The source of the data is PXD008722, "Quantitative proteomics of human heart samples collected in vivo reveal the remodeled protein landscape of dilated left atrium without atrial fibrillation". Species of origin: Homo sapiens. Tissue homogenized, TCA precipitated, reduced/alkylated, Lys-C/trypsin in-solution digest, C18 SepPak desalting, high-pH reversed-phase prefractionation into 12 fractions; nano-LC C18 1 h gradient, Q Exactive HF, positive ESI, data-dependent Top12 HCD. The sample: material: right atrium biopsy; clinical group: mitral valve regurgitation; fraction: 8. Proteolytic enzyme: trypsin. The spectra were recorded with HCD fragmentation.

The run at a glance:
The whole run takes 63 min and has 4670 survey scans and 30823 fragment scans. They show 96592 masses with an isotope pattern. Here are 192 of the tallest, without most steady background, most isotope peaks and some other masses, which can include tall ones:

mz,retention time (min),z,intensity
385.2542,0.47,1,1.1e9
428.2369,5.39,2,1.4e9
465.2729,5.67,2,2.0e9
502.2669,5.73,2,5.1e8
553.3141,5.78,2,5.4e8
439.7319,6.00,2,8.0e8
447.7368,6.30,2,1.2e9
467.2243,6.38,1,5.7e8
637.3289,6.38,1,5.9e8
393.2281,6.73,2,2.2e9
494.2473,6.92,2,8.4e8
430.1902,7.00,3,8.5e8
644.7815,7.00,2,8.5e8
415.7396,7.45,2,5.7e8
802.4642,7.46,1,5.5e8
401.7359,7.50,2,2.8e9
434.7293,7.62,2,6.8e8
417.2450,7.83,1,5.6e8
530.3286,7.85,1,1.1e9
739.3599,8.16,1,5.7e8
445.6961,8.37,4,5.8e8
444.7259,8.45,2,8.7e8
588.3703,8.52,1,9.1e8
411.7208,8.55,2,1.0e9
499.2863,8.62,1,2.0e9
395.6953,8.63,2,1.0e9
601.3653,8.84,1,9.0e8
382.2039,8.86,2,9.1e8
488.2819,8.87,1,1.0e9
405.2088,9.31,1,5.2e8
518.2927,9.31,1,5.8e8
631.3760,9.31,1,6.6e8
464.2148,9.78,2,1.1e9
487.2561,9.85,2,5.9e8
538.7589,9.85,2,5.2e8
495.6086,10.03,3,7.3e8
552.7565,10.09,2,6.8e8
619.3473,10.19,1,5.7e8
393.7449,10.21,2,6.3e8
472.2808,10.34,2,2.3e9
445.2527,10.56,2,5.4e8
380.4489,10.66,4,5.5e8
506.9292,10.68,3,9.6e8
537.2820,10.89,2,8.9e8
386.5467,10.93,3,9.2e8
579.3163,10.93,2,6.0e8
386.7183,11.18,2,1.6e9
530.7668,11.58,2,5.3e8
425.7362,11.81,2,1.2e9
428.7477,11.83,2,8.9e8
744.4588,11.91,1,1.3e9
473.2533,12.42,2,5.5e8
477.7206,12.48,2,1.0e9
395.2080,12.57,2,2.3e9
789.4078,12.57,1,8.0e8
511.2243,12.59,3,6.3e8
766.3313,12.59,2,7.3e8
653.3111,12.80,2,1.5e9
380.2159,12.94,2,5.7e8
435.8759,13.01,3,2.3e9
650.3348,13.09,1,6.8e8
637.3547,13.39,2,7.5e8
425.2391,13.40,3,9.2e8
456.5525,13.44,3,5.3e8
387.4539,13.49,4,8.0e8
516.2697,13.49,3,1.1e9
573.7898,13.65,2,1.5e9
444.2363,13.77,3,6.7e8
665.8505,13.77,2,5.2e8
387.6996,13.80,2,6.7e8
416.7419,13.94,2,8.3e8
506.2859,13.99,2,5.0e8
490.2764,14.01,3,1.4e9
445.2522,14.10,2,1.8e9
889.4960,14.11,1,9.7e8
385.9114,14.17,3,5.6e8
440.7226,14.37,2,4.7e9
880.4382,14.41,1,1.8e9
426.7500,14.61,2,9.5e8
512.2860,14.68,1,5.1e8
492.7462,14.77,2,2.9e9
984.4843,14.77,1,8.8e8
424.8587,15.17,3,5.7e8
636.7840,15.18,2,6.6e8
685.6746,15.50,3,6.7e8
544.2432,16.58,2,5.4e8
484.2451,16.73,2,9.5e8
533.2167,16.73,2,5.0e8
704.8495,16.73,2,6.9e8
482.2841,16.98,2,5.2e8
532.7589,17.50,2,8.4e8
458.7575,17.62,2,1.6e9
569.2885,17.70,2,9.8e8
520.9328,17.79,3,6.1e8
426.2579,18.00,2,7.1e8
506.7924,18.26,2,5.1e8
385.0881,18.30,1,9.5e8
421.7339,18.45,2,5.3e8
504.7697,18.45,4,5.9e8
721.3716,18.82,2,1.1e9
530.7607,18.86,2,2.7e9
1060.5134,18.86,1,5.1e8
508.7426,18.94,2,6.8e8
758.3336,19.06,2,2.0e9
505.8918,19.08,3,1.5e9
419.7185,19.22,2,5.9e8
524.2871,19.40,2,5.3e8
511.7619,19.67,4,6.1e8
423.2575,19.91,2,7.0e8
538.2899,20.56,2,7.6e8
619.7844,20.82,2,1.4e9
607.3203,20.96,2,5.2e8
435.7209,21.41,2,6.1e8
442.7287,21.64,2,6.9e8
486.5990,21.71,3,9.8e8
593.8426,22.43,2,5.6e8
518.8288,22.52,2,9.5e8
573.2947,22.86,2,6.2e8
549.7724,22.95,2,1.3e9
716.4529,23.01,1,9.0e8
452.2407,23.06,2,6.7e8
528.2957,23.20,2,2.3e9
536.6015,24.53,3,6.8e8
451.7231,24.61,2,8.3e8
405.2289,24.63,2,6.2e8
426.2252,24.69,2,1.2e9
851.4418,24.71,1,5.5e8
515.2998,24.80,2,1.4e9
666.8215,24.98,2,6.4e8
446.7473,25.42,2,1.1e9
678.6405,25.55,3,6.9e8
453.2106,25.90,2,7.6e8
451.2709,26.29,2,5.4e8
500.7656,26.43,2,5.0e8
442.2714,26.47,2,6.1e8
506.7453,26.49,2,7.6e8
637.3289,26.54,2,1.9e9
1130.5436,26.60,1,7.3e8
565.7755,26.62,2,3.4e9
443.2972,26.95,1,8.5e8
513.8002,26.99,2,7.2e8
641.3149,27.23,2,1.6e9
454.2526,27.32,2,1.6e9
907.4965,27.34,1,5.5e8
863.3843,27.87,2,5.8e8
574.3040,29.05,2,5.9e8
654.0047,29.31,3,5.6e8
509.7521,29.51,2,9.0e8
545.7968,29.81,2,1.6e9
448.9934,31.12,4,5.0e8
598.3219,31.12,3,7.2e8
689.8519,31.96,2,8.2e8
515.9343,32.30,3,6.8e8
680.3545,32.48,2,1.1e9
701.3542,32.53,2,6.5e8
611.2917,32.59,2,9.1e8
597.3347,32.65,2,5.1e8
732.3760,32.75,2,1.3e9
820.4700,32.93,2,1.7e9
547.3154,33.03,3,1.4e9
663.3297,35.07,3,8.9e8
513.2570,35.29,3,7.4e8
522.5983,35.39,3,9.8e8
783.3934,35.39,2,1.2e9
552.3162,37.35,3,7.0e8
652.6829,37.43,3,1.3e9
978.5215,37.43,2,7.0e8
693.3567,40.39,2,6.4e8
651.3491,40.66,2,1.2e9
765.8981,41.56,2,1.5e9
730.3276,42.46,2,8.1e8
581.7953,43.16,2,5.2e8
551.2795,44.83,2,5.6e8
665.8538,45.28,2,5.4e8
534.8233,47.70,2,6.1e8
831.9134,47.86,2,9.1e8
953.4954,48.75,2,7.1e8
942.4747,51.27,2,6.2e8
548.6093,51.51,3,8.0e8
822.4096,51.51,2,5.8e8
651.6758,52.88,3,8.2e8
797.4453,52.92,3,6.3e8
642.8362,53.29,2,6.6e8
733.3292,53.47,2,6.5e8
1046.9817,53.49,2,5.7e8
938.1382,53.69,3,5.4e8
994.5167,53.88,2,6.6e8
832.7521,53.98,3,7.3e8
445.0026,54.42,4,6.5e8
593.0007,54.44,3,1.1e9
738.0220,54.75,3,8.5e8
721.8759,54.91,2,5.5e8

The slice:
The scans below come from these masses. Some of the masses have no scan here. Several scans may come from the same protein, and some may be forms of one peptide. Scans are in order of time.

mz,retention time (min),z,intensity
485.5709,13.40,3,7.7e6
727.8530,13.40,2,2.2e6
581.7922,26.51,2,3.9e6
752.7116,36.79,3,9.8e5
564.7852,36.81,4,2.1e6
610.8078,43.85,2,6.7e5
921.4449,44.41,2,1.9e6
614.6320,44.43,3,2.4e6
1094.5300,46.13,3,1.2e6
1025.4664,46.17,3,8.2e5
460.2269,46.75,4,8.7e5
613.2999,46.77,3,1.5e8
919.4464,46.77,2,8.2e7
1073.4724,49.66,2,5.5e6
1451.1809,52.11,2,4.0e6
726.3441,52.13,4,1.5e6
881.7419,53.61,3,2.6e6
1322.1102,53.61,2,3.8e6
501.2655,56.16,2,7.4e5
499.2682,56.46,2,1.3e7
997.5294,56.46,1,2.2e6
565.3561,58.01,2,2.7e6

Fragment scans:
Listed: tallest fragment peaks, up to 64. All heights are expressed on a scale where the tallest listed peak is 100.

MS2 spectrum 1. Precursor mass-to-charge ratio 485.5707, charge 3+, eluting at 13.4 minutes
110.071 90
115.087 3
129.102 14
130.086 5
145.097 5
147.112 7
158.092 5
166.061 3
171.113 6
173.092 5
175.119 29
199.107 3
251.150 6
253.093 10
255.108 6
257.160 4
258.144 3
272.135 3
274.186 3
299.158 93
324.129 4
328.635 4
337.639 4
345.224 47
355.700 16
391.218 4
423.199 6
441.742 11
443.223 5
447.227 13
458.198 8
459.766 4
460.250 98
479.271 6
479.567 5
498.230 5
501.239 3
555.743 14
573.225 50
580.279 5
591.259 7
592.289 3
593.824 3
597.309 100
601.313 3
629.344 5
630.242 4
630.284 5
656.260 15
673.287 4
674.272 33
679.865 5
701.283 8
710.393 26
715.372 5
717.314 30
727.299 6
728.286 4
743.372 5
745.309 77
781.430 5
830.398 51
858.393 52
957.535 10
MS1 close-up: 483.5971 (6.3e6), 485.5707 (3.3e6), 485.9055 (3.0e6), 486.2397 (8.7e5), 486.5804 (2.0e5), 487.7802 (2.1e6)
Peaks accounted for: y1 +R = 175.119 | y2 +V = 274.186 | y3 +A = 345.224 | y4 +D = 460.250 | y5 +H = 597.309 | y5^2 = 299.158 | y6 +L = 710.393 | y6^2 = 355.700 | y7 +A = 781.430 | y7^2 = 391.218 | y8^2 +T = 441.742 | y11^2 +EGD = 592.289 | y12^3 +R = 447.227 | b2 +DR = 272.135 | b4 +EG = 458.198 | b5 +D = 573.225 | b6 +T = 674.272 | b6^2 = 337.639 | b7 +A = 745.309 | b8 +L = 858.393 | b9^2 +H = 498.230 | b10^2 +D = 555.743 | b11^2 +A = 591.259 | y1-NH3 = 158.092 | y2-NH3 = 257.160 | y4-NH3 = 443.223 | y5-NH3 = 580.279 | b2-NH3 = 255.108 | b6-H2O = 656.260 | b6-H2O^2 = 328.635 | b7-H2O = 727.299 | b7-NH3 = 728.286 | a7 = 717.314 | a8 = 830.398 | p-H2O^3 = 479.567 | internal TA-CO = 145.097 | internal AV = 171.113 | internal TA = 173.092 | internal LH = 251.150 | internal HD = 253.093 | internal HDA = 324.129 | internal HDAV = 423.199 | immonium H = 110.071
Potential peptides:
- DREGDTALHDAVR 99%
Source protein: Ankyrin repeat domain-containing protein 2 (ANKRD2, Q9GZV1)

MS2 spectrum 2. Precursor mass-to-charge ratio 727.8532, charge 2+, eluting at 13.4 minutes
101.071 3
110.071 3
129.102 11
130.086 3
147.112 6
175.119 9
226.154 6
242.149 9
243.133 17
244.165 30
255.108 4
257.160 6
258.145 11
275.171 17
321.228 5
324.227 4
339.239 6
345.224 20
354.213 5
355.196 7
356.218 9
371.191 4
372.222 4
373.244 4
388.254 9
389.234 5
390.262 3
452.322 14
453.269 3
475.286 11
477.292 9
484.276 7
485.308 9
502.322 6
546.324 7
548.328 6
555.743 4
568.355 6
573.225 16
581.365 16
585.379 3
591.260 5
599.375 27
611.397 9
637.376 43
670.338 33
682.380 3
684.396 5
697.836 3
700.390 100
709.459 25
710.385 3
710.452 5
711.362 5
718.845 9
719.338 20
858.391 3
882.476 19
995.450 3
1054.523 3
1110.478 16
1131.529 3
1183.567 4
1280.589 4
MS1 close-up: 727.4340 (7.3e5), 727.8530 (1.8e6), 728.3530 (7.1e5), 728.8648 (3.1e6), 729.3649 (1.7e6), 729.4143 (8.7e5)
The same neutral mass as scan 1, at another charge and at about the same time. Recurring here: that scan's b5, b8, b10^2, b11^2, y1 and y3.
Peaks accounted for: y1 +R = 175.119 | y3 +AV = 345.224 | y8 = 882.476 | y10 +GD = 1054.523 | y11 +E = 1183.567 | y12^2 +R = 670.338 | b5 = 573.225 | b8 +TAL = 858.391 | b9 +H = 995.450 | b10 +D = 1110.478 | b10^2 = 555.743 | b11^2 +A = 591.260 | b12 +V = 1280.589 | y2-NH3 = 257.160 | b2-NH3 = 255.108 | p-H2O^2 = 718.845 | p-NH3^2 = 719.338 | immonium H = 110.071
Potential peptides:
- DREGDTALHDAVR 99%
Source protein: Ankyrin repeat domain-containing protein 2 (ANKRD2, Q9GZV1)

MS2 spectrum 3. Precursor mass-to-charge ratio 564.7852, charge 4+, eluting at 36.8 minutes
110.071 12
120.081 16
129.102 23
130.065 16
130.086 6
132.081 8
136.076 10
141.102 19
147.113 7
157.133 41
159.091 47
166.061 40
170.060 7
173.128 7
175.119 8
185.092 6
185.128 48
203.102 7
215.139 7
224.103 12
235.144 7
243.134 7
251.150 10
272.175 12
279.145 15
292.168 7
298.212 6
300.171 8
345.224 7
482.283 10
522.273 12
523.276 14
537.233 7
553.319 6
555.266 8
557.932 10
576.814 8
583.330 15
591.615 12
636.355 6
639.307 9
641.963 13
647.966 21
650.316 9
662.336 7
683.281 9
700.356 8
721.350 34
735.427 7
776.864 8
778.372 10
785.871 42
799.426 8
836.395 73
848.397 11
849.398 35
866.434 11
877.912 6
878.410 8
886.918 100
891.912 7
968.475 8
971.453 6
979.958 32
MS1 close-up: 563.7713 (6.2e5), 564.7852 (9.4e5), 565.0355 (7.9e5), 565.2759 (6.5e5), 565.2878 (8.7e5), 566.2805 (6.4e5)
Peaks accounted for: y1 +R = 175.119 | y3 +IG = 345.224 | y4 +H = 482.283 | y5 +T = 583.330 | y5^2 = 292.168 | y10^2 = 576.814 | y12^2 +C(cam)E = 721.350 | y13^2 +E = 785.871 | y14^2 +T = 836.395 | y14^3 = 557.932 | y15^2 +T = 886.918 | y15^3 = 591.615 | y16^2 +W = 979.958 | b2 +IA = 185.128 | b3 +I = 298.212 | y7-H2O = 735.427 | y13-H2O^2 = 776.864 | y15-H2O^2 = 877.912 | y15-NH3^2 = 878.410 | y16-NH3^2 = 971.453 | a2 = 157.133 | internal TT-H2O = 185.092 | internal TT = 203.102 | internal HI = 251.150 | internal IW-CO = 272.175 | internal IW = 300.171 | immonium H = 110.071 | immonium W = 159.091
Potential peptides:
- IAIWTTEC(cam)ENREAVTHIGR 99%
Source protein: Eukaryotic translation initiation factor 4E (EIF4E, P06730)

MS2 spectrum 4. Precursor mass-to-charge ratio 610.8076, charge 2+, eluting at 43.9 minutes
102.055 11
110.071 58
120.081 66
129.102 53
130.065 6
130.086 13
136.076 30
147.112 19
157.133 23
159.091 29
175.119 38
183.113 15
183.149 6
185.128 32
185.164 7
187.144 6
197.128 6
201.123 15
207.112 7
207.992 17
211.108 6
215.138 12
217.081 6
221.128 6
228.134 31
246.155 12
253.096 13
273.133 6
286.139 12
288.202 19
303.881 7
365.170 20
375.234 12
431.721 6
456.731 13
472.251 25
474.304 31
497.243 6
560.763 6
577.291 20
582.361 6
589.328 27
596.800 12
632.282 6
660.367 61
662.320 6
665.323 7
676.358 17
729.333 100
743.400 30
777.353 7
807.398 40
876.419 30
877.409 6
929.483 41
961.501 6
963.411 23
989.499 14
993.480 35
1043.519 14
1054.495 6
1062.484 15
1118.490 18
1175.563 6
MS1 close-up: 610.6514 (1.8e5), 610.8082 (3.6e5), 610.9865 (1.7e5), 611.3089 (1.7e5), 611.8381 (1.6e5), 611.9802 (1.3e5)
Peaks accounted for: y1 +R = 175.119 | y2 +L = 288.202 | y3 +S = 375.234 | y4 +V = 474.304 | y5 +D = 589.328 | y6 +A = 660.367 | y7 +M(ox) = 807.398 | y8 +W = 993.480 | y8^2 = 497.243 | b2 +IN = 228.134 | b5 +WM(ox)A = 632.282 | y7-CH4SO = 743.400 | y8-CH4SO = 929.483 | y9-CH4SO = 1043.519 | b2-NH3 = 211.108 | internal ADV = 286.139 | immonium W = 159.091
Potential peptides:
- INWM(ox)ADVSLR 99%
Source protein: Malonyl-CoA decarboxylase, mitochondrial (MLYCD, O95822)

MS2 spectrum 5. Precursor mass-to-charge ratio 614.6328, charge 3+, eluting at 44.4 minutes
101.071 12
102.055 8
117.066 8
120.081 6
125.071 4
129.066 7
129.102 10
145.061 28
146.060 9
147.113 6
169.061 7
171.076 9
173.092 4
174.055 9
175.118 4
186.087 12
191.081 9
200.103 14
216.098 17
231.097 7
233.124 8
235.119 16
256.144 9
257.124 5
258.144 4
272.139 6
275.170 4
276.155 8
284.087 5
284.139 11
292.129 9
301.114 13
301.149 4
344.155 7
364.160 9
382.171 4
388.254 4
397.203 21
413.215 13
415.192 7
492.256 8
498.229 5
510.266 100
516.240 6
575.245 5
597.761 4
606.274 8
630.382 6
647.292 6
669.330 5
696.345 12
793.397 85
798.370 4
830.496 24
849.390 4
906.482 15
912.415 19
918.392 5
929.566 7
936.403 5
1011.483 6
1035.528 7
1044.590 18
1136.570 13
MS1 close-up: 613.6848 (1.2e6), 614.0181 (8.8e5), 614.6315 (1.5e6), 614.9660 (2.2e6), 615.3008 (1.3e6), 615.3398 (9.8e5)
Peaks accounted for: y1 +K = 147.113 | y2 +E = 276.155 | y3 +H = 413.215 | y4 +P = 510.266 | y5 +W = 696.345 | y6 +P = 793.397 | y6^2 = 397.203 | y7 +L = 906.482 | y8 +E = 1035.528 | y9 +T = 1136.570 | b2 +SG = 145.061 | b3 +A = 216.098 | b4 +Q = 344.155 | b5 +A = 415.192 | b6 +T = 516.240 | b9 +W(kyn)TE = 936.403 | y1-H2O = 129.102 | y2-H2O = 258.144 | y4-H2O = 492.256 | b6-H2O = 498.229 | b9-H2O = 918.392 | a2 = 117.066 | internal GA = 129.066 | internal AT = 173.092 | internal AQ = 200.103 | internal TE = 231.097 | internal PH = 235.119 | internal PW-CO = 256.144 | internal GAQ = 257.124 | internal PW = 284.139 | internal TW(kyn) = 292.129 | internal QAT = 301.149 | internal PHE = 364.160 | internal PWPHE = 647.292 | immonium Q = 101.071 | immonium E = 102.055
Potential peptides:
- SGAQATW(kyn)TELPWPHEK 90%
Source protein: Hemopexin (HPX, P02790)

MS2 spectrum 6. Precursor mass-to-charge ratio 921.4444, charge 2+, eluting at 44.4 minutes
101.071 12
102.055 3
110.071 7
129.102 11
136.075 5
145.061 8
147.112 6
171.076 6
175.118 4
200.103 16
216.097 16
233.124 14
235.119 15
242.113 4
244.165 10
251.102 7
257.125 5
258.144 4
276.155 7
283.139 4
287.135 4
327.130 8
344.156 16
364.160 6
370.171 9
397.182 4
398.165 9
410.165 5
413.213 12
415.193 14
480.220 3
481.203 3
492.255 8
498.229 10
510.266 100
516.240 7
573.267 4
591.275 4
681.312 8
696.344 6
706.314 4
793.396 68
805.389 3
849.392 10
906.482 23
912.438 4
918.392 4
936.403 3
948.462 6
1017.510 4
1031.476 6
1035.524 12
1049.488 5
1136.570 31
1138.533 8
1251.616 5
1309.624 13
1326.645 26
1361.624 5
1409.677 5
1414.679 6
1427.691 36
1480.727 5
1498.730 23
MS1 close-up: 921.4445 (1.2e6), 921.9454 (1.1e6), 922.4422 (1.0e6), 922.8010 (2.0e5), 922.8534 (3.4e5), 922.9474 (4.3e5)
The same neutral mass as scan 5, at another charge and at about the same time. The peaks in common include that scan's y2, y3, y4, y5, y6, y7, y8 and y9.
Peaks accounted for: y1 +K = 147.112 | y2 +E = 276.155 | y3 +H = 413.213 | y4 +P = 510.266 | y5 +W = 696.344 | y6 +P = 793.396 | y7 +L = 906.482 | y8 +E = 1035.524 | y9 +T = 1136.570 | y10 +W(kyn) = 1326.645 | y11 +T = 1427.691 | y12 +A = 1498.730 | b2 +SG = 145.061 | b3 +A = 216.097 | b4 +Q = 344.156 | b5 +A = 415.193 | b6 +T = 516.240 | b7 +W(kyn) = 706.314 | b9 +TE = 936.403 | b10 +L = 1049.488 | y1-H2O = 129.102 | y2-H2O = 258.144 | y4-H2O = 492.255 | y8-H2O = 1017.510 | y10-NH3 = 1309.624 | y11-H2O = 1409.677 | y12-H2O = 1480.727 | y13-NH3^2 = 805.389 | b4-NH3 = 327.130 | b5-H2O = 397.182 | b5-NH3 = 398.165 | b6-H2O = 498.229 | b9-H2O = 918.392 | b10-H2O = 1031.476 | p-H2O^2 = 912.438 | internal AQ = 200.103 | internal PH = 235.119 | internal GAQ = 257.125 | internal PHE = 364.160 | immonium Q = 101.071 | immonium E = 102.055 | immonium H = 110.071
Potential peptides:
- SGAQATW(kyn)TELPWPHEK 90%
Source protein: Hemopexin (HPX, P02790)

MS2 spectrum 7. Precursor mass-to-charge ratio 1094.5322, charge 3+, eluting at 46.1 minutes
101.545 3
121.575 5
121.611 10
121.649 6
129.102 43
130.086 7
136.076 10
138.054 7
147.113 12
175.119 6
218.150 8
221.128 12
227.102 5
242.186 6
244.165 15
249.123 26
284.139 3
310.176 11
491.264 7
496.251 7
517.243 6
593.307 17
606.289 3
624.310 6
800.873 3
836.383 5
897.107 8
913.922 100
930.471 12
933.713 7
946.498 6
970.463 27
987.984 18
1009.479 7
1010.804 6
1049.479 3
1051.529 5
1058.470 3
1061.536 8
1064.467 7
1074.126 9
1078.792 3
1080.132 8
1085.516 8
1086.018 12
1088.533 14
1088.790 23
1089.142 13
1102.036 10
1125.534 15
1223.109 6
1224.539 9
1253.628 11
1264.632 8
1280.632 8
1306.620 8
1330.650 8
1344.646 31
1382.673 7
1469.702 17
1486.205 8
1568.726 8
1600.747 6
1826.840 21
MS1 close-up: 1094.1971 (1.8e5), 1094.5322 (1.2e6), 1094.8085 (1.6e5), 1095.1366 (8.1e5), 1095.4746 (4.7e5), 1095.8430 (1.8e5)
Peaks accounted for: y1 +K = 147.113 | y2 +Y = 310.176 | y3 +W = 496.251 | y4 +P = 593.307 | y6 +NE = 836.383 | y10 = 1306.620 | b11 = 1264.632 | b16^2 = 930.471 | b17^2 +D = 987.984 | b19^2 +ID = 1102.036 | b21^2 +LE = 1223.109 | b23^2 +NE = 1344.646 | b25^2 +PW = 1486.205 | y1-H2O = 129.102 | y1-NH3 = 130.086 | b11-NH3^2 = 624.310 | p-NH3^3 = 1088.533 | immonium Y = 136.076
Potential peptides:
- SSILQHERPTDRINPDDIDLENEPWYK with an M+1 precursor 90%
Source protein: Isoform 2 of Sorbin and SH3 domain-containing protein 2 (SORBS2, O94875-2)

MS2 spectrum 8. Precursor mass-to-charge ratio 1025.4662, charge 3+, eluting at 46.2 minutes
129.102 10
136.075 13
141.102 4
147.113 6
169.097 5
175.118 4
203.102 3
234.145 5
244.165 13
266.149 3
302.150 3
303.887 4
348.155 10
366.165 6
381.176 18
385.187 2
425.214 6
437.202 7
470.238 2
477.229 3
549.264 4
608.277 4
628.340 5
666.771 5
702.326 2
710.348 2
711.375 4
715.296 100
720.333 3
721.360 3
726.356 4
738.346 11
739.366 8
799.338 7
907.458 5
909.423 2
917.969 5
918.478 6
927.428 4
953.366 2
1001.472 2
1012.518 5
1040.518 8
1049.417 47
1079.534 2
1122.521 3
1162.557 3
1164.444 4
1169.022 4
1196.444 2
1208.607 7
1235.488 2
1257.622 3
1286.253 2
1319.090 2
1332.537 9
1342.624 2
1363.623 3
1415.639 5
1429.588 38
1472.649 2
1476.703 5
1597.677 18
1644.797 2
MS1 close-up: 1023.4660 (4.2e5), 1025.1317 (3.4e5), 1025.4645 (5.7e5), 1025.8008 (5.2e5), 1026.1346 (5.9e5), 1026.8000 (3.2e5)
Peaks accounted for: y1 +K = 147.113 | y2 +S = 234.145 | y5 +GGE = 477.229 | y10 = 1049.417 | y11 +D = 1164.444 | y12 +A = 1235.488 | y13 +P = 1332.537 | y13^2 = 666.771 | y14 +P = 1429.588 | y14^2 = 715.296 | y16 +PA = 1597.677 | y16^2 = 799.338 | y28^2 = 1319.090 | b2 +TT = 203.102 | b3 +Y = 366.165 | b4 +A = 437.202 | b7 +PGF = 738.346 | b12 = 1162.557 | b15 +GSG = 1363.623 | b16 +L = 1476.703 | b18 +PA = 1644.797 | y1-H2O = 129.102 | b3-H2O = 348.155 | b7-H2O = 720.333 | a7 = 710.348 | internal AP-CO = 141.102 | internal AP = 169.097 | internal PAP = 266.149 | internal PGF = 302.150 | internal PPAD = 381.176 | internal PAGAQ = 425.214 | internal PGFPA = 470.238 | internal PAPPAD = 549.264 | immonium Y = 136.075
Potential peptides:
- TTYAPGFPAGAQGSGLPAPPADPC(cam)GEEGGESK with an M+1 precursor 90%
Source protein: Proline-rich basic protein 1 (PROB1, E7EW31)

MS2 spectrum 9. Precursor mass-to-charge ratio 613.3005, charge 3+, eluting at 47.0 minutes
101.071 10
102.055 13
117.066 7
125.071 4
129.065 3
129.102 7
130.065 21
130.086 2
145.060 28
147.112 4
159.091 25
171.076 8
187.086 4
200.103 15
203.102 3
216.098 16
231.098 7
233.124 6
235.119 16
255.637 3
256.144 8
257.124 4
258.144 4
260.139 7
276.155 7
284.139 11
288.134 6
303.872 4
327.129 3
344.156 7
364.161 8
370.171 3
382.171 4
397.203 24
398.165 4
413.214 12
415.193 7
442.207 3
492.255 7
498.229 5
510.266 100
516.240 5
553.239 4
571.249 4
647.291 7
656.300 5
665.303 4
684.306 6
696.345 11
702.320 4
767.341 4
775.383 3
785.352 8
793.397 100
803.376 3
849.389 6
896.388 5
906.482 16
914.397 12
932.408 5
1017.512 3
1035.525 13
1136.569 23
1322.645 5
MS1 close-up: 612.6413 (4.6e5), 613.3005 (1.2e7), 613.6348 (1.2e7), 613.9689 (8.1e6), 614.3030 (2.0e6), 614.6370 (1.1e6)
Compared with scan 6, the neutral mass is about 3.99 Da lighter. Shared peaks include that scan's y2, y3, y4, y5, y6, y7, y8 and y9. Shifted by that mass: that scan's b7 to 702.320, b9 to 932.408, y10 to 1322.645.
Peaks accounted for: y1 +K = 147.112 | y2 +E = 276.155 | y3 +H = 413.214 | y4 +P = 510.266 | y4^2 = 255.637 | y5 +W = 696.345 | y6 +P = 793.397 | y6^2 = 397.203 | y7 +L = 906.482 | y8 +E = 1035.525 | y9 +T = 1136.569 | y10 +W = 1322.645 | b2 +SG = 145.060 | b3 +A = 216.098 | b4 +Q = 344.156 | b5 +A = 415.193 | b6 +T = 516.240 | b7 +W = 702.320 | b9 +TE = 932.408 | y1-H2O = 129.102 | y1-NH3 = 130.086 | y2-H2O = 258.144 | y4-H2O = 492.255 | y6-H2O = 775.383 | y8-H2O = 1017.512 | b4-NH3 = 327.129 | b5-NH3 = 398.165 | b6-H2O = 498.229 | b7-H2O = 684.306 | b8-H2O = 785.352 | b9-H2O = 914.397 | a2 = 117.066 | internal GA = 129.065 | internal AQ = 200.103 | internal TE-CO = 203.102 | internal TE = 231.098 | internal PH = 235.119 | internal PW-CO = 256.144 | internal GAQ = 257.124 | internal TW-CO = 260.139 | internal PW = 284.139 | internal TW = 288.134 | internal PHE = 364.161 | internal PWPHE = 647.291 | immonium Q = 101.071 | immonium E = 102.055 | immonium W = 159.091
Potential peptides:
- SGAQATWTELPWPHEK 99%
Source protein: Hemopexin (HPX, P02790)

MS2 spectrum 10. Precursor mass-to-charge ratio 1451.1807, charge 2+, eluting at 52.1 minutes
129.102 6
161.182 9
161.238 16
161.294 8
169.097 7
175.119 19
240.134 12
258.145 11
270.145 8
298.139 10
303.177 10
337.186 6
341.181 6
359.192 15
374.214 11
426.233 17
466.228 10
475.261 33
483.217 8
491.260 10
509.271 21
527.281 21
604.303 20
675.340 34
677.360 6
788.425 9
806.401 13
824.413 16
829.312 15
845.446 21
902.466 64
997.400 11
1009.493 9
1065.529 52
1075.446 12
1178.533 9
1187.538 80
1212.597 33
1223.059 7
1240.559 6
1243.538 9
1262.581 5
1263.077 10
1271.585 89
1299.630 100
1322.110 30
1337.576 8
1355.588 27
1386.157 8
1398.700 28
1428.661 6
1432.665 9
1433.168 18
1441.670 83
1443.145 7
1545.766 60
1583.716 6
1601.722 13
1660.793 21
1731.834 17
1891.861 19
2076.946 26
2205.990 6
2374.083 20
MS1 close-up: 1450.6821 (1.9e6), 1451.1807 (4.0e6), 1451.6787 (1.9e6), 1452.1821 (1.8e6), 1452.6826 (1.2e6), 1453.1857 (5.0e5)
Peaks accounted for: y1 +R = 175.119 | y2 +Q = 303.177 | y3 +A = 374.214 | y4 +T = 475.261 | y5 +E = 604.303 | y6 +A = 675.340 | y7 +L = 788.425 | y8 +G = 845.446 | y9 +G = 902.466 | y10 +Y = 1065.529 | y11 +F = 1212.597 | y12 +S = 1299.630 | y13 +V = 1398.700 | y14 +F = 1545.766 | y15 +D = 1660.793 | y16 +A = 1731.834 | y17 +C(cam) = 1891.861 | y19 +GQ = 2076.946 | y20 +E = 2205.990 | y22 +PA = 2374.083 | y22^2 = 1187.538 | y23^2 +A = 1223.059 | y24^2 +P = 1271.585 | y25^2 +T = 1322.110 | y26^2 +K = 1386.157 | b2 +EK = 258.145 | b3 +T = 359.192 | b5 +PA = 527.281 | b8 +PAE = 824.413 | b10 +GQ = 1009.493 | b12 +C(cam)A = 1240.559 | b13 +D = 1355.588 | b15 +FV = 1601.722 | y22-H2O^2 = 1178.533 | y24-H2O^2 = 1262.581 | y24-NH3^2 = 1263.077 | b2-H2O = 240.134 | b3-H2O = 341.181 | b5-H2O = 509.271 | b7-H2O = 677.360 | b8-H2O = 806.401 | b13-H2O = 1337.576 | b15-H2O = 1583.716 | p-H2O^2 = 1441.670 | internal PA = 169.097 | internal TPA = 270.145 | internal PAE = 298.139 | internal PAPA = 337.186 | internal PAPAE = 466.228 | internal PAEGQ = 483.217
Potential peptides:
- EKTPAPAEGQC(cam)ADFVSFYGGLAETAQR with an M+1 precursor 99%
Source protein: Malonyl-CoA decarboxylase, mitochondrial (MLYCD, O95822)

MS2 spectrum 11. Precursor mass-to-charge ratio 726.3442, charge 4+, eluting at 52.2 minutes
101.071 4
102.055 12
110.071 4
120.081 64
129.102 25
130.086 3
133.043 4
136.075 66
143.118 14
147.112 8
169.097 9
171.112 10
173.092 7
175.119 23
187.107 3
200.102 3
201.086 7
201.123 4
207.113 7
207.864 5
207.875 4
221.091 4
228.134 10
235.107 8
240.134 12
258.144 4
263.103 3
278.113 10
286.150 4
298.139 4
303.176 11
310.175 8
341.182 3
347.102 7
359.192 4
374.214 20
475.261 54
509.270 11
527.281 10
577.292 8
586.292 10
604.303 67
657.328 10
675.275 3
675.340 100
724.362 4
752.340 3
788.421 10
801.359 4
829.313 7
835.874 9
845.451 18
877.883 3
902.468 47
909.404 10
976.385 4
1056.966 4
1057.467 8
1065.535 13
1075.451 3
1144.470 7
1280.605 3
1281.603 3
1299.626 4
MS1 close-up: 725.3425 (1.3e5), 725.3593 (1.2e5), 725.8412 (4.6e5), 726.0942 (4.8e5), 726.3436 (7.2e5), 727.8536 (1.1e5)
Peaks accounted for: y1 +R = 175.119 | y2 +Q = 303.176 | y3 +A = 374.214 | y4 +T = 475.261 | y5 +E = 604.303 | y6 +A = 675.340 | y7 +L = 788.421 | y8 +G = 845.451 | y9 +G = 902.468 | y10 +Y = 1065.535 | y12 +SF = 1299.626 | b2 +EK = 258.144 | b3 +T = 359.192 | b5 +PA = 527.281 | b15^2 = 801.359 | b20^2 = 1056.966 | y2-NH3 = 286.150 | y5-H2O = 586.292 | y6-H2O = 657.328 | b2-H2O = 240.134 | b3-H2O = 341.182 | b5-H2O = 509.270 | b16-H2O^2 = 835.874 | b17-H2O^2 = 909.404 | a1 = 102.055 | internal GL-CO = 143.118 | internal PA = 169.097 | internal GL = 171.112 | internal TA = 173.092 | internal VS = 187.107 | internal AQ = 200.102 | internal AE = 201.086 | internal SF-CO = 207.113 | internal YG = 221.091 | internal GGL = 228.134 | internal SF = 235.107 | internal DF = 263.103 | internal YGG = 278.113 | internal PAE = 298.139 | internal C(cam)AD = 347.102 | immonium Q = 101.071 | immonium F = 120.081 | immonium C(cam) = 133.043 | immonium Y = 136.075 | b20^2 M+1 = 1057.467
Potential peptides:
- EKTPAPAEGQC(cam)ADFVSFYGGLAETAQR with an M+2 precursor 99%
Source protein: Malonyl-CoA decarboxylase, mitochondrial (MLYCD, O95822)

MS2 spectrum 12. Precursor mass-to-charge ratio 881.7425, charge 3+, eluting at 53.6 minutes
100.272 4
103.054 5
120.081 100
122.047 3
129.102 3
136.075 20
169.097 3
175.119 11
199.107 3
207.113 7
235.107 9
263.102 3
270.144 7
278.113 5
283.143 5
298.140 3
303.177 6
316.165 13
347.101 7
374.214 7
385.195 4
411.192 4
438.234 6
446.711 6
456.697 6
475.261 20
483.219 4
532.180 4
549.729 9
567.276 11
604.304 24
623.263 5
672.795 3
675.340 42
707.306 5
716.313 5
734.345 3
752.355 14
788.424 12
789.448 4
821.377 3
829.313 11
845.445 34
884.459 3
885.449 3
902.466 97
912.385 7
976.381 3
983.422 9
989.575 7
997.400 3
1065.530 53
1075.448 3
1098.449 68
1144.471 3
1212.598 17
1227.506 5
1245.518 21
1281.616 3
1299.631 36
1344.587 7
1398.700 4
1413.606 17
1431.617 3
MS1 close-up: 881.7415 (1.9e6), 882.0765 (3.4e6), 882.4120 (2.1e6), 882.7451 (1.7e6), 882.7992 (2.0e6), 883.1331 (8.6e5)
Peaks accounted for: y1 +R = 175.119 | y2 +Q = 303.177 | y3 +A = 374.214 | y4 +T = 475.261 | y5 +E = 604.304 | y6 +A = 675.340 | y7 +L = 788.424 | y8 +G = 845.445 | y9 +G = 902.466 | y10 +Y = 1065.530 | y11 +F = 1212.598 | y12 +S = 1299.631 | y13 +V = 1398.700 | b2 +TP = 199.107 | b3 +A = 270.144 | b5 +PA = 438.234 | b6 +E = 567.276 | b8 +GQ = 752.355 | b9 +C(cam) = 912.385 | b10 +A = 983.422 | b11 +D = 1098.449 | b12 +F = 1245.518 | b13 +V = 1344.587 | b14 +S = 1431.617 | y9-H2O = 884.459 | y12-H2O = 1281.616 | b8-H2O = 734.345 | b12-H2O = 1227.506 | b14-H2O = 1413.606 | internal PA = 169.097 | internal SF-CO = 207.113 | internal SF = 235.107 | internal DF = 263.102 | internal YGG = 278.113 | internal PAE = 298.140 | internal C(cam)AD = 347.101 | internal PAEGQ = 483.219 | immonium F = 120.081 | immonium Y = 136.075
Potential peptides:
- TPAPAEGQC(cam)ADFVSFYGGLAETAQR 98%
Source protein: Malonyl-CoA decarboxylase, mitochondrial (MLYCD, O95822)

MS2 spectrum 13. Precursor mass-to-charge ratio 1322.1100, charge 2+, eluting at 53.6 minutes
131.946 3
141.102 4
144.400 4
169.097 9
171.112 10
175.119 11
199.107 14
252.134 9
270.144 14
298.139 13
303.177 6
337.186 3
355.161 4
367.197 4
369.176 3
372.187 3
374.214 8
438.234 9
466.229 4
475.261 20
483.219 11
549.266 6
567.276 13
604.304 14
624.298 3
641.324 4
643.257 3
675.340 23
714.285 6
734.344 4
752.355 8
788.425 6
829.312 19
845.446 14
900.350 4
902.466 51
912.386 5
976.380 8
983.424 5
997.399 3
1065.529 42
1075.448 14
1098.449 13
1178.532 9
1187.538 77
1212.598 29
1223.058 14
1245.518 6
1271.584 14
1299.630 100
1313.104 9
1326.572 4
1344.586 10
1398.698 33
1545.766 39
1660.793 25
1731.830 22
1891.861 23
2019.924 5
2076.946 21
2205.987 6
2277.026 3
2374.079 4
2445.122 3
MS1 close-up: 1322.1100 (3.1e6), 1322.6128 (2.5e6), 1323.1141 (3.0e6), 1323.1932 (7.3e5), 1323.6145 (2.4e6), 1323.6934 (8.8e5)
The same neutral mass as scan 12, at another charge and at about the same time. Shared peaks include scan 12's y6, y7, y8, y9, y10, y11, y12 and y13.
Peaks accounted for: y1 +R = 175.119 | y2 +Q = 303.177 | y3 +A = 374.214 | y4 +T = 475.261 | y5 +E = 604.304 | y6 +A = 675.340 | y7 +L = 788.425 | y8 +G = 845.446 | y9 +G = 902.466 | y10 +Y = 1065.529 | y11 +F = 1212.598 | y12 +S = 1299.630 | y13 +V = 1398.698 | y14 +F = 1545.766 | y15 +D = 1660.793 | y16 +A = 1731.830 | y17 +C(cam) = 1891.861 | y18 +Q = 2019.924 | y19 +G = 2076.946 | y20 +E = 2205.987 | y21 +A = 2277.026 | y22 +P = 2374.079 | y22^2 = 1187.538 | y23 +A = 2445.122 | y23^2 = 1223.058 | y24^2 +P = 1271.584 | b2 +TP = 199.107 | b3 +A = 270.144 | b4 +P = 367.197 | b5 +A = 438.234 | b6 +E = 567.276 | b7 +G = 624.298 | b8 +Q = 752.355 | b9 +C(cam) = 912.386 | b10 +A = 983.424 | b11 +D = 1098.449 | b12 +F = 1245.518 | b13 +V = 1344.586 | y22-H2O^2 = 1178.532 | b3-H2O = 252.134 | b6-H2O = 549.266 | b8-H2O = 734.344 | b13-H2O = 1326.572 | a2 = 171.112 | p-H2O^2 = 1313.104 | internal PA-CO = 141.102 | internal PA = 169.097 | internal PAE = 298.139 | internal PAPA = 337.186 | internal PAEG = 355.161 | internal APAE = 369.176 | internal PAPAE = 466.229 | internal PAEGQ = 483.219
Potential peptides:
- TPAPAEGQC(cam)ADFVSFYGGLAETAQR 99%
Source protein: Malonyl-CoA decarboxylase, mitochondrial (MLYCD, O95822)

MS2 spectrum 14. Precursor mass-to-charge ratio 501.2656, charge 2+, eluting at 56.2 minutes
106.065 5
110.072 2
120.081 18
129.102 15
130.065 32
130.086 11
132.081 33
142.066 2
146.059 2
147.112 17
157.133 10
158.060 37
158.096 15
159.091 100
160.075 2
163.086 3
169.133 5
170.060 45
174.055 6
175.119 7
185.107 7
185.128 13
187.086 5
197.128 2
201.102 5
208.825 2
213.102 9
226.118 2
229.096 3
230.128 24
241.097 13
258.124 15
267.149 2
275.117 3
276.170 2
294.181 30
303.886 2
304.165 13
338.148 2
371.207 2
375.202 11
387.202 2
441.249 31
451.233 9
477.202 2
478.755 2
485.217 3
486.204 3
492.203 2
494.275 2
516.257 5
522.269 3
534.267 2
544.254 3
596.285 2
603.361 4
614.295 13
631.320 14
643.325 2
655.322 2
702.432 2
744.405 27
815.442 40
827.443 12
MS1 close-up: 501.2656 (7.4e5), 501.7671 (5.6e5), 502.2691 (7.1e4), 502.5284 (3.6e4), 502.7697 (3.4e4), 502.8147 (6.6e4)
Peaks accounted for: y1 +K = 147.112 | y2 +F = 294.181 | y3 +F = 441.249 | y4 +W(kyn) = 631.320 | y5 +L = 744.405 | y6 +A = 815.442 | b2 +WA = 258.124 | b3 +L = 371.207 | y1-H2O = 129.102 | y1-NH3 = 130.086 | y2-H2O = 276.170 | y4-NH3 = 614.295 | a2 = 230.128 | internal AL-CO = 157.133 | internal AL = 185.128 | internal LW(kyn) = 304.165 | internal W(kyn)F = 338.148 | internal ALW(kyn) = 375.202 | internal LW(kyn)F = 451.233 | internal W(kyn)FF = 485.217 | internal ALW(kyn)F = 522.269 | immonium F = 120.081 | immonium W = 159.091
Potential peptides:
- WALW(kyn)FFK 90%
Source protein: Eukaryotic translation initiation factor 4E (EIF4E, P06730) (or a close relative)

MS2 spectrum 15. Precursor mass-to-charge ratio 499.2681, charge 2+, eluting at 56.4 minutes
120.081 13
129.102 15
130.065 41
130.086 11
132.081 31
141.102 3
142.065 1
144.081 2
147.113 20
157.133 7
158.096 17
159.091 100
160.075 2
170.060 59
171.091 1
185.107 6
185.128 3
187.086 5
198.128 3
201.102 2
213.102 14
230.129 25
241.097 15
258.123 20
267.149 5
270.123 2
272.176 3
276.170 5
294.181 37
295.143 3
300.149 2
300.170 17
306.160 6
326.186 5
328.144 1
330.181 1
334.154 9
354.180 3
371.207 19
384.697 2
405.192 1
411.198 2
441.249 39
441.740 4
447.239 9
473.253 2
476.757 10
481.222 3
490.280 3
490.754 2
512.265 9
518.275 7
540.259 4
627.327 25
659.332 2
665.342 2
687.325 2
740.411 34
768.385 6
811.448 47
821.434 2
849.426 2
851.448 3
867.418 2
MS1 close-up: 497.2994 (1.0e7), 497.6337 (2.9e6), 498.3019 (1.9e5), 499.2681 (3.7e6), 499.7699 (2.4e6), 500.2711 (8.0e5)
Against scan 14, this peptide measures about 4.00 Da lighter. Recurring here: that scan's b2, b3, y1, y2 and y3. Moved by the same mass: that scan's y4 to 627.327, y5 to 740.411, y6 to 811.448.
Peaks accounted for: y1 +K = 147.113 | y2 +F = 294.181 | y3 +F = 441.249 | y4 +W = 627.327 | y5 +L = 740.411 | y6 +A = 811.448 | b2 +WA = 258.123 | b3 +L = 371.207 | y1-H2O = 129.102 | y1-NH3 = 130.086 | y2-H2O = 276.170 | a2 = 230.129 | p-NH3^2 = 490.754 | internal AL-CO = 157.133 | internal AL = 185.128 | internal FF-CO = 267.149 | internal LW-CO = 272.176 | internal FF = 295.143 | internal LW = 300.170 | internal WF-CO = 306.160 | internal WF = 334.154 | internal LWF = 447.239 | internal WFF = 481.222 | internal ALWF = 518.275 | immonium F = 120.081 | immonium W = 159.091
Potential peptides:
- WALWFFK 99%
Source protein: Eukaryotic translation initiation factor 4E (EIF4E, P06730) (or a close relative)

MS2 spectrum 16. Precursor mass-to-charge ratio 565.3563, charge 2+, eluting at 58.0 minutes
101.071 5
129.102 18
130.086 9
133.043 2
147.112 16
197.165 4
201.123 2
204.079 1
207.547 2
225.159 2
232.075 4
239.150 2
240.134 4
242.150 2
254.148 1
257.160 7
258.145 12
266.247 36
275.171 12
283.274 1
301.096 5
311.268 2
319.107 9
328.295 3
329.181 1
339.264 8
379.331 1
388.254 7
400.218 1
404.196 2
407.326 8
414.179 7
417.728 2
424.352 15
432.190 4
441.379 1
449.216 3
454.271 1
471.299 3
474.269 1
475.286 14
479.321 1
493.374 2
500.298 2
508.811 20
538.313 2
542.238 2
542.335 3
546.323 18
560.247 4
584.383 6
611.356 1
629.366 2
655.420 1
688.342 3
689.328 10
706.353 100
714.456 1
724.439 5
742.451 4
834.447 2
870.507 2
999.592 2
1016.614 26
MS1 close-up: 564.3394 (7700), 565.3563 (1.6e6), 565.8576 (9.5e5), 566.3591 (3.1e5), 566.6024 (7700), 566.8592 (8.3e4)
Peaks accounted for: y1 +K = 147.112 | y2 +Q = 275.171 | y3 +I = 388.254 | b6 = 629.366 | b7 +I = 742.451 | y1-H2O = 129.102 | y1-NH3 = 130.086 | y2-H2O = 257.160 | y2-NH3 = 258.145 | b6-H2O = 611.356 | b7-H2O = 724.439 | a7 = 714.456 | immonium Q = 101.071
Potential peptides:
- RTKAATIIQK 75%

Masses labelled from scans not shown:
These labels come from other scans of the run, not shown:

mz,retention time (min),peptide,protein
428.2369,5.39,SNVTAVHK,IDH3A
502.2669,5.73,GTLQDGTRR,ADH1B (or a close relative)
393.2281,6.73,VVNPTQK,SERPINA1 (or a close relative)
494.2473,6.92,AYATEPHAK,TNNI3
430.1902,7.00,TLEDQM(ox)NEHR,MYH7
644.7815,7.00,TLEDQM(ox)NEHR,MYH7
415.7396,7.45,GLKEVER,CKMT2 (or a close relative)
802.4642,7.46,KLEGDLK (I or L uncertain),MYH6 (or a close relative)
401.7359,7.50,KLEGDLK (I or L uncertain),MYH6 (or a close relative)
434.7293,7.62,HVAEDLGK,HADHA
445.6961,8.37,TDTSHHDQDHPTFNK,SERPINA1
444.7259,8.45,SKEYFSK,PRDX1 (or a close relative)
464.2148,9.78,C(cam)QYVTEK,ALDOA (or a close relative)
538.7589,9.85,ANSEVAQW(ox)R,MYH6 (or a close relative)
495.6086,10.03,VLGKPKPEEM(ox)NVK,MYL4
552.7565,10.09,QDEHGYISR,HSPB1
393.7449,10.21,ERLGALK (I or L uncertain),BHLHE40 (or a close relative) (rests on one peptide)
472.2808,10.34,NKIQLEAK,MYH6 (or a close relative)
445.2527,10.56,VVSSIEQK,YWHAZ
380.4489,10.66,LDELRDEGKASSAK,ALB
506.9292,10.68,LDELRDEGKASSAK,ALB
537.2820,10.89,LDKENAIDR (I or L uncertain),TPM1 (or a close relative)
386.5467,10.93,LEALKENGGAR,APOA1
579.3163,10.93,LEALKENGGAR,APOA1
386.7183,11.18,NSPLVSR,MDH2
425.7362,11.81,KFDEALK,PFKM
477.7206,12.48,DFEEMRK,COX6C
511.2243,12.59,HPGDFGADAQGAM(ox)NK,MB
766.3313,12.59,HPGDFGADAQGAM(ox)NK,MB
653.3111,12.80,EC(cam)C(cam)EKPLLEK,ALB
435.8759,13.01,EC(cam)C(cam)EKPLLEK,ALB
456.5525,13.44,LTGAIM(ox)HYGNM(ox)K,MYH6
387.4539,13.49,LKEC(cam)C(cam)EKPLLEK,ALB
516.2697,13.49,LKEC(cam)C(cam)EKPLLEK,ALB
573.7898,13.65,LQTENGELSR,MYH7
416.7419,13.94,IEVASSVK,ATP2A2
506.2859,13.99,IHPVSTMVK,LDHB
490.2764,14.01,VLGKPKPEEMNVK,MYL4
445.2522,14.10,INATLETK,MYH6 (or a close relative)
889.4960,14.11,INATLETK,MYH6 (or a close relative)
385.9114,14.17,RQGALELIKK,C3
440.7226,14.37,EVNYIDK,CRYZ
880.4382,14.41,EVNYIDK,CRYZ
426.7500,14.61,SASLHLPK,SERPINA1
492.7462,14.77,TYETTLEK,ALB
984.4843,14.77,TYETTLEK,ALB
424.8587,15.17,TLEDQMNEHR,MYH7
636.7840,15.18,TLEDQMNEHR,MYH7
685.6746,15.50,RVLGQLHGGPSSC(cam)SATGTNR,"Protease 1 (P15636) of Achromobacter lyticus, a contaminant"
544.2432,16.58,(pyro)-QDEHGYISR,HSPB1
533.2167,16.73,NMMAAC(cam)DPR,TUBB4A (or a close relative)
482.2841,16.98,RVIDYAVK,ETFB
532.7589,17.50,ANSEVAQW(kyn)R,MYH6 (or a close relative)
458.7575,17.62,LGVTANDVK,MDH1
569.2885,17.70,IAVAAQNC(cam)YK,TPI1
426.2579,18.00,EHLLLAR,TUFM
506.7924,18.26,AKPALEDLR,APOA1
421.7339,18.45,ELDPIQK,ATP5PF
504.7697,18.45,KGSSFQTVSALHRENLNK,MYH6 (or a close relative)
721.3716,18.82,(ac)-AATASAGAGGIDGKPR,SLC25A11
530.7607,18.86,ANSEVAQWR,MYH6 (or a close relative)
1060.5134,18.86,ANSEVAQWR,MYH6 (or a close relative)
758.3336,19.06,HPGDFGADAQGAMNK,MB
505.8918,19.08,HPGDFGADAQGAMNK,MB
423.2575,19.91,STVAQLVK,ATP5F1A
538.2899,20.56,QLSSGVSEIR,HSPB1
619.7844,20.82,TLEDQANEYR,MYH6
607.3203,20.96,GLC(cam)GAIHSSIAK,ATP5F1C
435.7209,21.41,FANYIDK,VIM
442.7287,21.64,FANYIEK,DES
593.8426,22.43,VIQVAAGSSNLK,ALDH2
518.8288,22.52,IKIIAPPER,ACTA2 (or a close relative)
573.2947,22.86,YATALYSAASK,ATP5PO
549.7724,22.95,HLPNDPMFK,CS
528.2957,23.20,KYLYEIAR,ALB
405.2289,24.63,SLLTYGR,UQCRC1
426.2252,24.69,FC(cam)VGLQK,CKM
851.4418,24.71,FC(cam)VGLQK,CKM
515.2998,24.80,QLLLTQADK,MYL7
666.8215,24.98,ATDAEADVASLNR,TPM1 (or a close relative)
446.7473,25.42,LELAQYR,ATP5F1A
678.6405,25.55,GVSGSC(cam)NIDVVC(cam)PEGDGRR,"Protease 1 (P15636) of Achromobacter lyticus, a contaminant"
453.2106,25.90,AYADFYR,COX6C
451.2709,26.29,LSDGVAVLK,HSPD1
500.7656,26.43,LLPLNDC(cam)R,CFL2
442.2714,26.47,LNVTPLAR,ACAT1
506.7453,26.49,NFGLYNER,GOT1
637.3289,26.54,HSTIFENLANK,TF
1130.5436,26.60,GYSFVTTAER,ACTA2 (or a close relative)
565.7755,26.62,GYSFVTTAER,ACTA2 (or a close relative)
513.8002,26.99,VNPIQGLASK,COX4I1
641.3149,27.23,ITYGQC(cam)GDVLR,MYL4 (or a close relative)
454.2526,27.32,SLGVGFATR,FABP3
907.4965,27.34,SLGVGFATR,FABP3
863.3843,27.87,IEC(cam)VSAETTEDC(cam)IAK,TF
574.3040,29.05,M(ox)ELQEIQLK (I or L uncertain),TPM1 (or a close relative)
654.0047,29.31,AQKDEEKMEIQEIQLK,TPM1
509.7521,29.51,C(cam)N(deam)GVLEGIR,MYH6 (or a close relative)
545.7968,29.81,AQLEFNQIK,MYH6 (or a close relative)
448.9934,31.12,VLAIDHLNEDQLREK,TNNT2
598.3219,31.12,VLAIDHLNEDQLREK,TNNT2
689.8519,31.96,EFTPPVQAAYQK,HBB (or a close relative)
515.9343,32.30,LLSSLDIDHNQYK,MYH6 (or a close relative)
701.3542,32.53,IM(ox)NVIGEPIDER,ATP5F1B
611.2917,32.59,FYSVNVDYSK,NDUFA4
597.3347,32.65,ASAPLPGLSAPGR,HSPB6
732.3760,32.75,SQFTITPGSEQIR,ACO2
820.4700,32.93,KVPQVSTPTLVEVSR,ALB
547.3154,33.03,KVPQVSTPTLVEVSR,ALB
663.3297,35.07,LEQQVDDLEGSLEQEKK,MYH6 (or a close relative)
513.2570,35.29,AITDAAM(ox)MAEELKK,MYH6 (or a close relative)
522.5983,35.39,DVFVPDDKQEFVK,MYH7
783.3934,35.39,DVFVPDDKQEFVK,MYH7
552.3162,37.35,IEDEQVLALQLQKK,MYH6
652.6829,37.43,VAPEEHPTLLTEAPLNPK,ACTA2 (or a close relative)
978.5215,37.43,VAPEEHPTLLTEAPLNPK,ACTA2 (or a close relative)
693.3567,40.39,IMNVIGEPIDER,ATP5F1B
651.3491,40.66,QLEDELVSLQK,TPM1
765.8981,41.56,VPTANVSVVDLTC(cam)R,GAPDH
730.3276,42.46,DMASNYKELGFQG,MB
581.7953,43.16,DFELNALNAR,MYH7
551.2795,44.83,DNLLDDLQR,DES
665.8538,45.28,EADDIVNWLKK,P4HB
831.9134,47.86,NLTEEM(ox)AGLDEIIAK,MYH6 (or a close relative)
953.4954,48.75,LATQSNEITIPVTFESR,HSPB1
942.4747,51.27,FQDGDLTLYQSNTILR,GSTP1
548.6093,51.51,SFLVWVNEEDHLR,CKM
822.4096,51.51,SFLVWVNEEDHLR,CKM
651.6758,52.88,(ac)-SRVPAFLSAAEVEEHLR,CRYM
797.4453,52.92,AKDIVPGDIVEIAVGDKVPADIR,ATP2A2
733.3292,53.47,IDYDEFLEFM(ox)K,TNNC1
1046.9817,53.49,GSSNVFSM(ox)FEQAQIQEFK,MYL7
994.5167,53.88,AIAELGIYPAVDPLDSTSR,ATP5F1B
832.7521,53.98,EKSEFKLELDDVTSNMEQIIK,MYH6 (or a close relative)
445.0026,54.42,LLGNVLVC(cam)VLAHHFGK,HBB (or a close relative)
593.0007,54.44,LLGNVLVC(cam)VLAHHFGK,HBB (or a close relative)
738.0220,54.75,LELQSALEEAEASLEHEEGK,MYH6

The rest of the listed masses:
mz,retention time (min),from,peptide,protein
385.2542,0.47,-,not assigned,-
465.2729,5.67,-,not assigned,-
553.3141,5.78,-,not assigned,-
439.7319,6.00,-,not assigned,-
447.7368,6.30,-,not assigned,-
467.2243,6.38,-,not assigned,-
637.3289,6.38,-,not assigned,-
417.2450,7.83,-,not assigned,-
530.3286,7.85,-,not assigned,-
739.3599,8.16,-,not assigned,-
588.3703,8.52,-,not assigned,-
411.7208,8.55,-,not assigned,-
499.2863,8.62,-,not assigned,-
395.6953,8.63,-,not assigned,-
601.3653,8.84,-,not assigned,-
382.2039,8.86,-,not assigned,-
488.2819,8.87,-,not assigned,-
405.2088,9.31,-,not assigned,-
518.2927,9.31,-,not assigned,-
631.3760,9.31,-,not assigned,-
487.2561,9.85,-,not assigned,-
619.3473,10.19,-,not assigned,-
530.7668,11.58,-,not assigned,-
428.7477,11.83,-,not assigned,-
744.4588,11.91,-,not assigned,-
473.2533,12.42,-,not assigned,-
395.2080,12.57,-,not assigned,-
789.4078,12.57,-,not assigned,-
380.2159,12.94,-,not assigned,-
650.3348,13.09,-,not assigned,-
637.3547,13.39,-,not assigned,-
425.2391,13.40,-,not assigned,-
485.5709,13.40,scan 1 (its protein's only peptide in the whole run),DREGDTALHDAVR,ANKRD2 (rests on one peptide)
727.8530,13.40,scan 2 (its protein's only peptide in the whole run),DREGDTALHDAVR,ANKRD2 (rests on one peptide)
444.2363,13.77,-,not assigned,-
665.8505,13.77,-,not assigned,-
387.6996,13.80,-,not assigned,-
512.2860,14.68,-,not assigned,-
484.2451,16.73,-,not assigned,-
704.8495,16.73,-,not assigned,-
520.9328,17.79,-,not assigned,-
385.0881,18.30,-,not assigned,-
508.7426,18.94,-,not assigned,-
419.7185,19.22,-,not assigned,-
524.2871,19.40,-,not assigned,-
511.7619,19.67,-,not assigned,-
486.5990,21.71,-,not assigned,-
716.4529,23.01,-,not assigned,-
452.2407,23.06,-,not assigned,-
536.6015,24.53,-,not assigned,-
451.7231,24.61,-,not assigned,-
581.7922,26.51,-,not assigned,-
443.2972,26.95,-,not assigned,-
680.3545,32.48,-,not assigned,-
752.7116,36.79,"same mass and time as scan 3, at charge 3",IAIWTTEC(cam)ENREAVTHIGR,EIF4E
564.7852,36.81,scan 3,IAIWTTEC(cam)ENREAVTHIGR,EIF4E
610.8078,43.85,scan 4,INWM(ox)ADVSLR,MLYCD
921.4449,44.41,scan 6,SGAQATW(kyn)TELPWPHEK,HPX
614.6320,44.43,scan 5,SGAQATW(kyn)TELPWPHEK,HPX
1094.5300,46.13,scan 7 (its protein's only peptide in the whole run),SSILQHERPTDRINPDDIDLENEPWYK with an M+1 precursor,SORBS2 (rests on one peptide)
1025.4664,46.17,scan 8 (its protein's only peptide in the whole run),TTYAPGFPAGAQGSGLPAPPADPC(cam)GEEGGESK with an M+1 precursor,PROB1 (rests on one peptide)
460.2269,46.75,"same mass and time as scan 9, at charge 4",SGAQATWTELPWPHEK,HPX
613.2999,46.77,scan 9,SGAQATWTELPWPHEK,HPX
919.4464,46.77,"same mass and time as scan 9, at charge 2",SGAQATWTELPWPHEK,HPX
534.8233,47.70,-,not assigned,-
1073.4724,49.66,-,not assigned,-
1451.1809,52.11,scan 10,EKTPAPAEGQC(cam)ADFVSFYGGLAETAQR with an M+1 precursor,MLYCD
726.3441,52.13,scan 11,EKTPAPAEGQC(cam)ADFVSFYGGLAETAQR with an M+2 precursor,MLYCD
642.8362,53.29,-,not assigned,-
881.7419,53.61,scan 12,TPAPAEGQC(cam)ADFVSFYGGLAETAQR,MLYCD
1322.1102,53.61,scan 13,TPAPAEGQC(cam)ADFVSFYGGLAETAQR,MLYCD
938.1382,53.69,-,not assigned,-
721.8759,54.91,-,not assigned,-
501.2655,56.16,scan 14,WALW(kyn)FFK,EIF4E (or a close relative)
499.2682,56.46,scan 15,WALWFFK,EIF4E (or a close relative)
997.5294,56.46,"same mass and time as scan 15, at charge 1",WALWFFK,EIF4E (or a close relative)
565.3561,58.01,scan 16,RTKAATIIQK (uncertain),-

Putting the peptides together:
- Scans 3, 14 and 15: 2 peptides of Eukaryotic translation initiation factor 4E (EIF4E, P06730). These scans cover residues 43-49 and 163-181 of its 217 residues. 1 of the peptides could also come from a close relative.
- Scans 4, 10, 11, 12 and 13: 3 peptides of Malonyl-CoA decarboxylase, mitochondrial (MLYCD, O95822). These scans cover residues 58-84 and 433-442 of its 493 residues.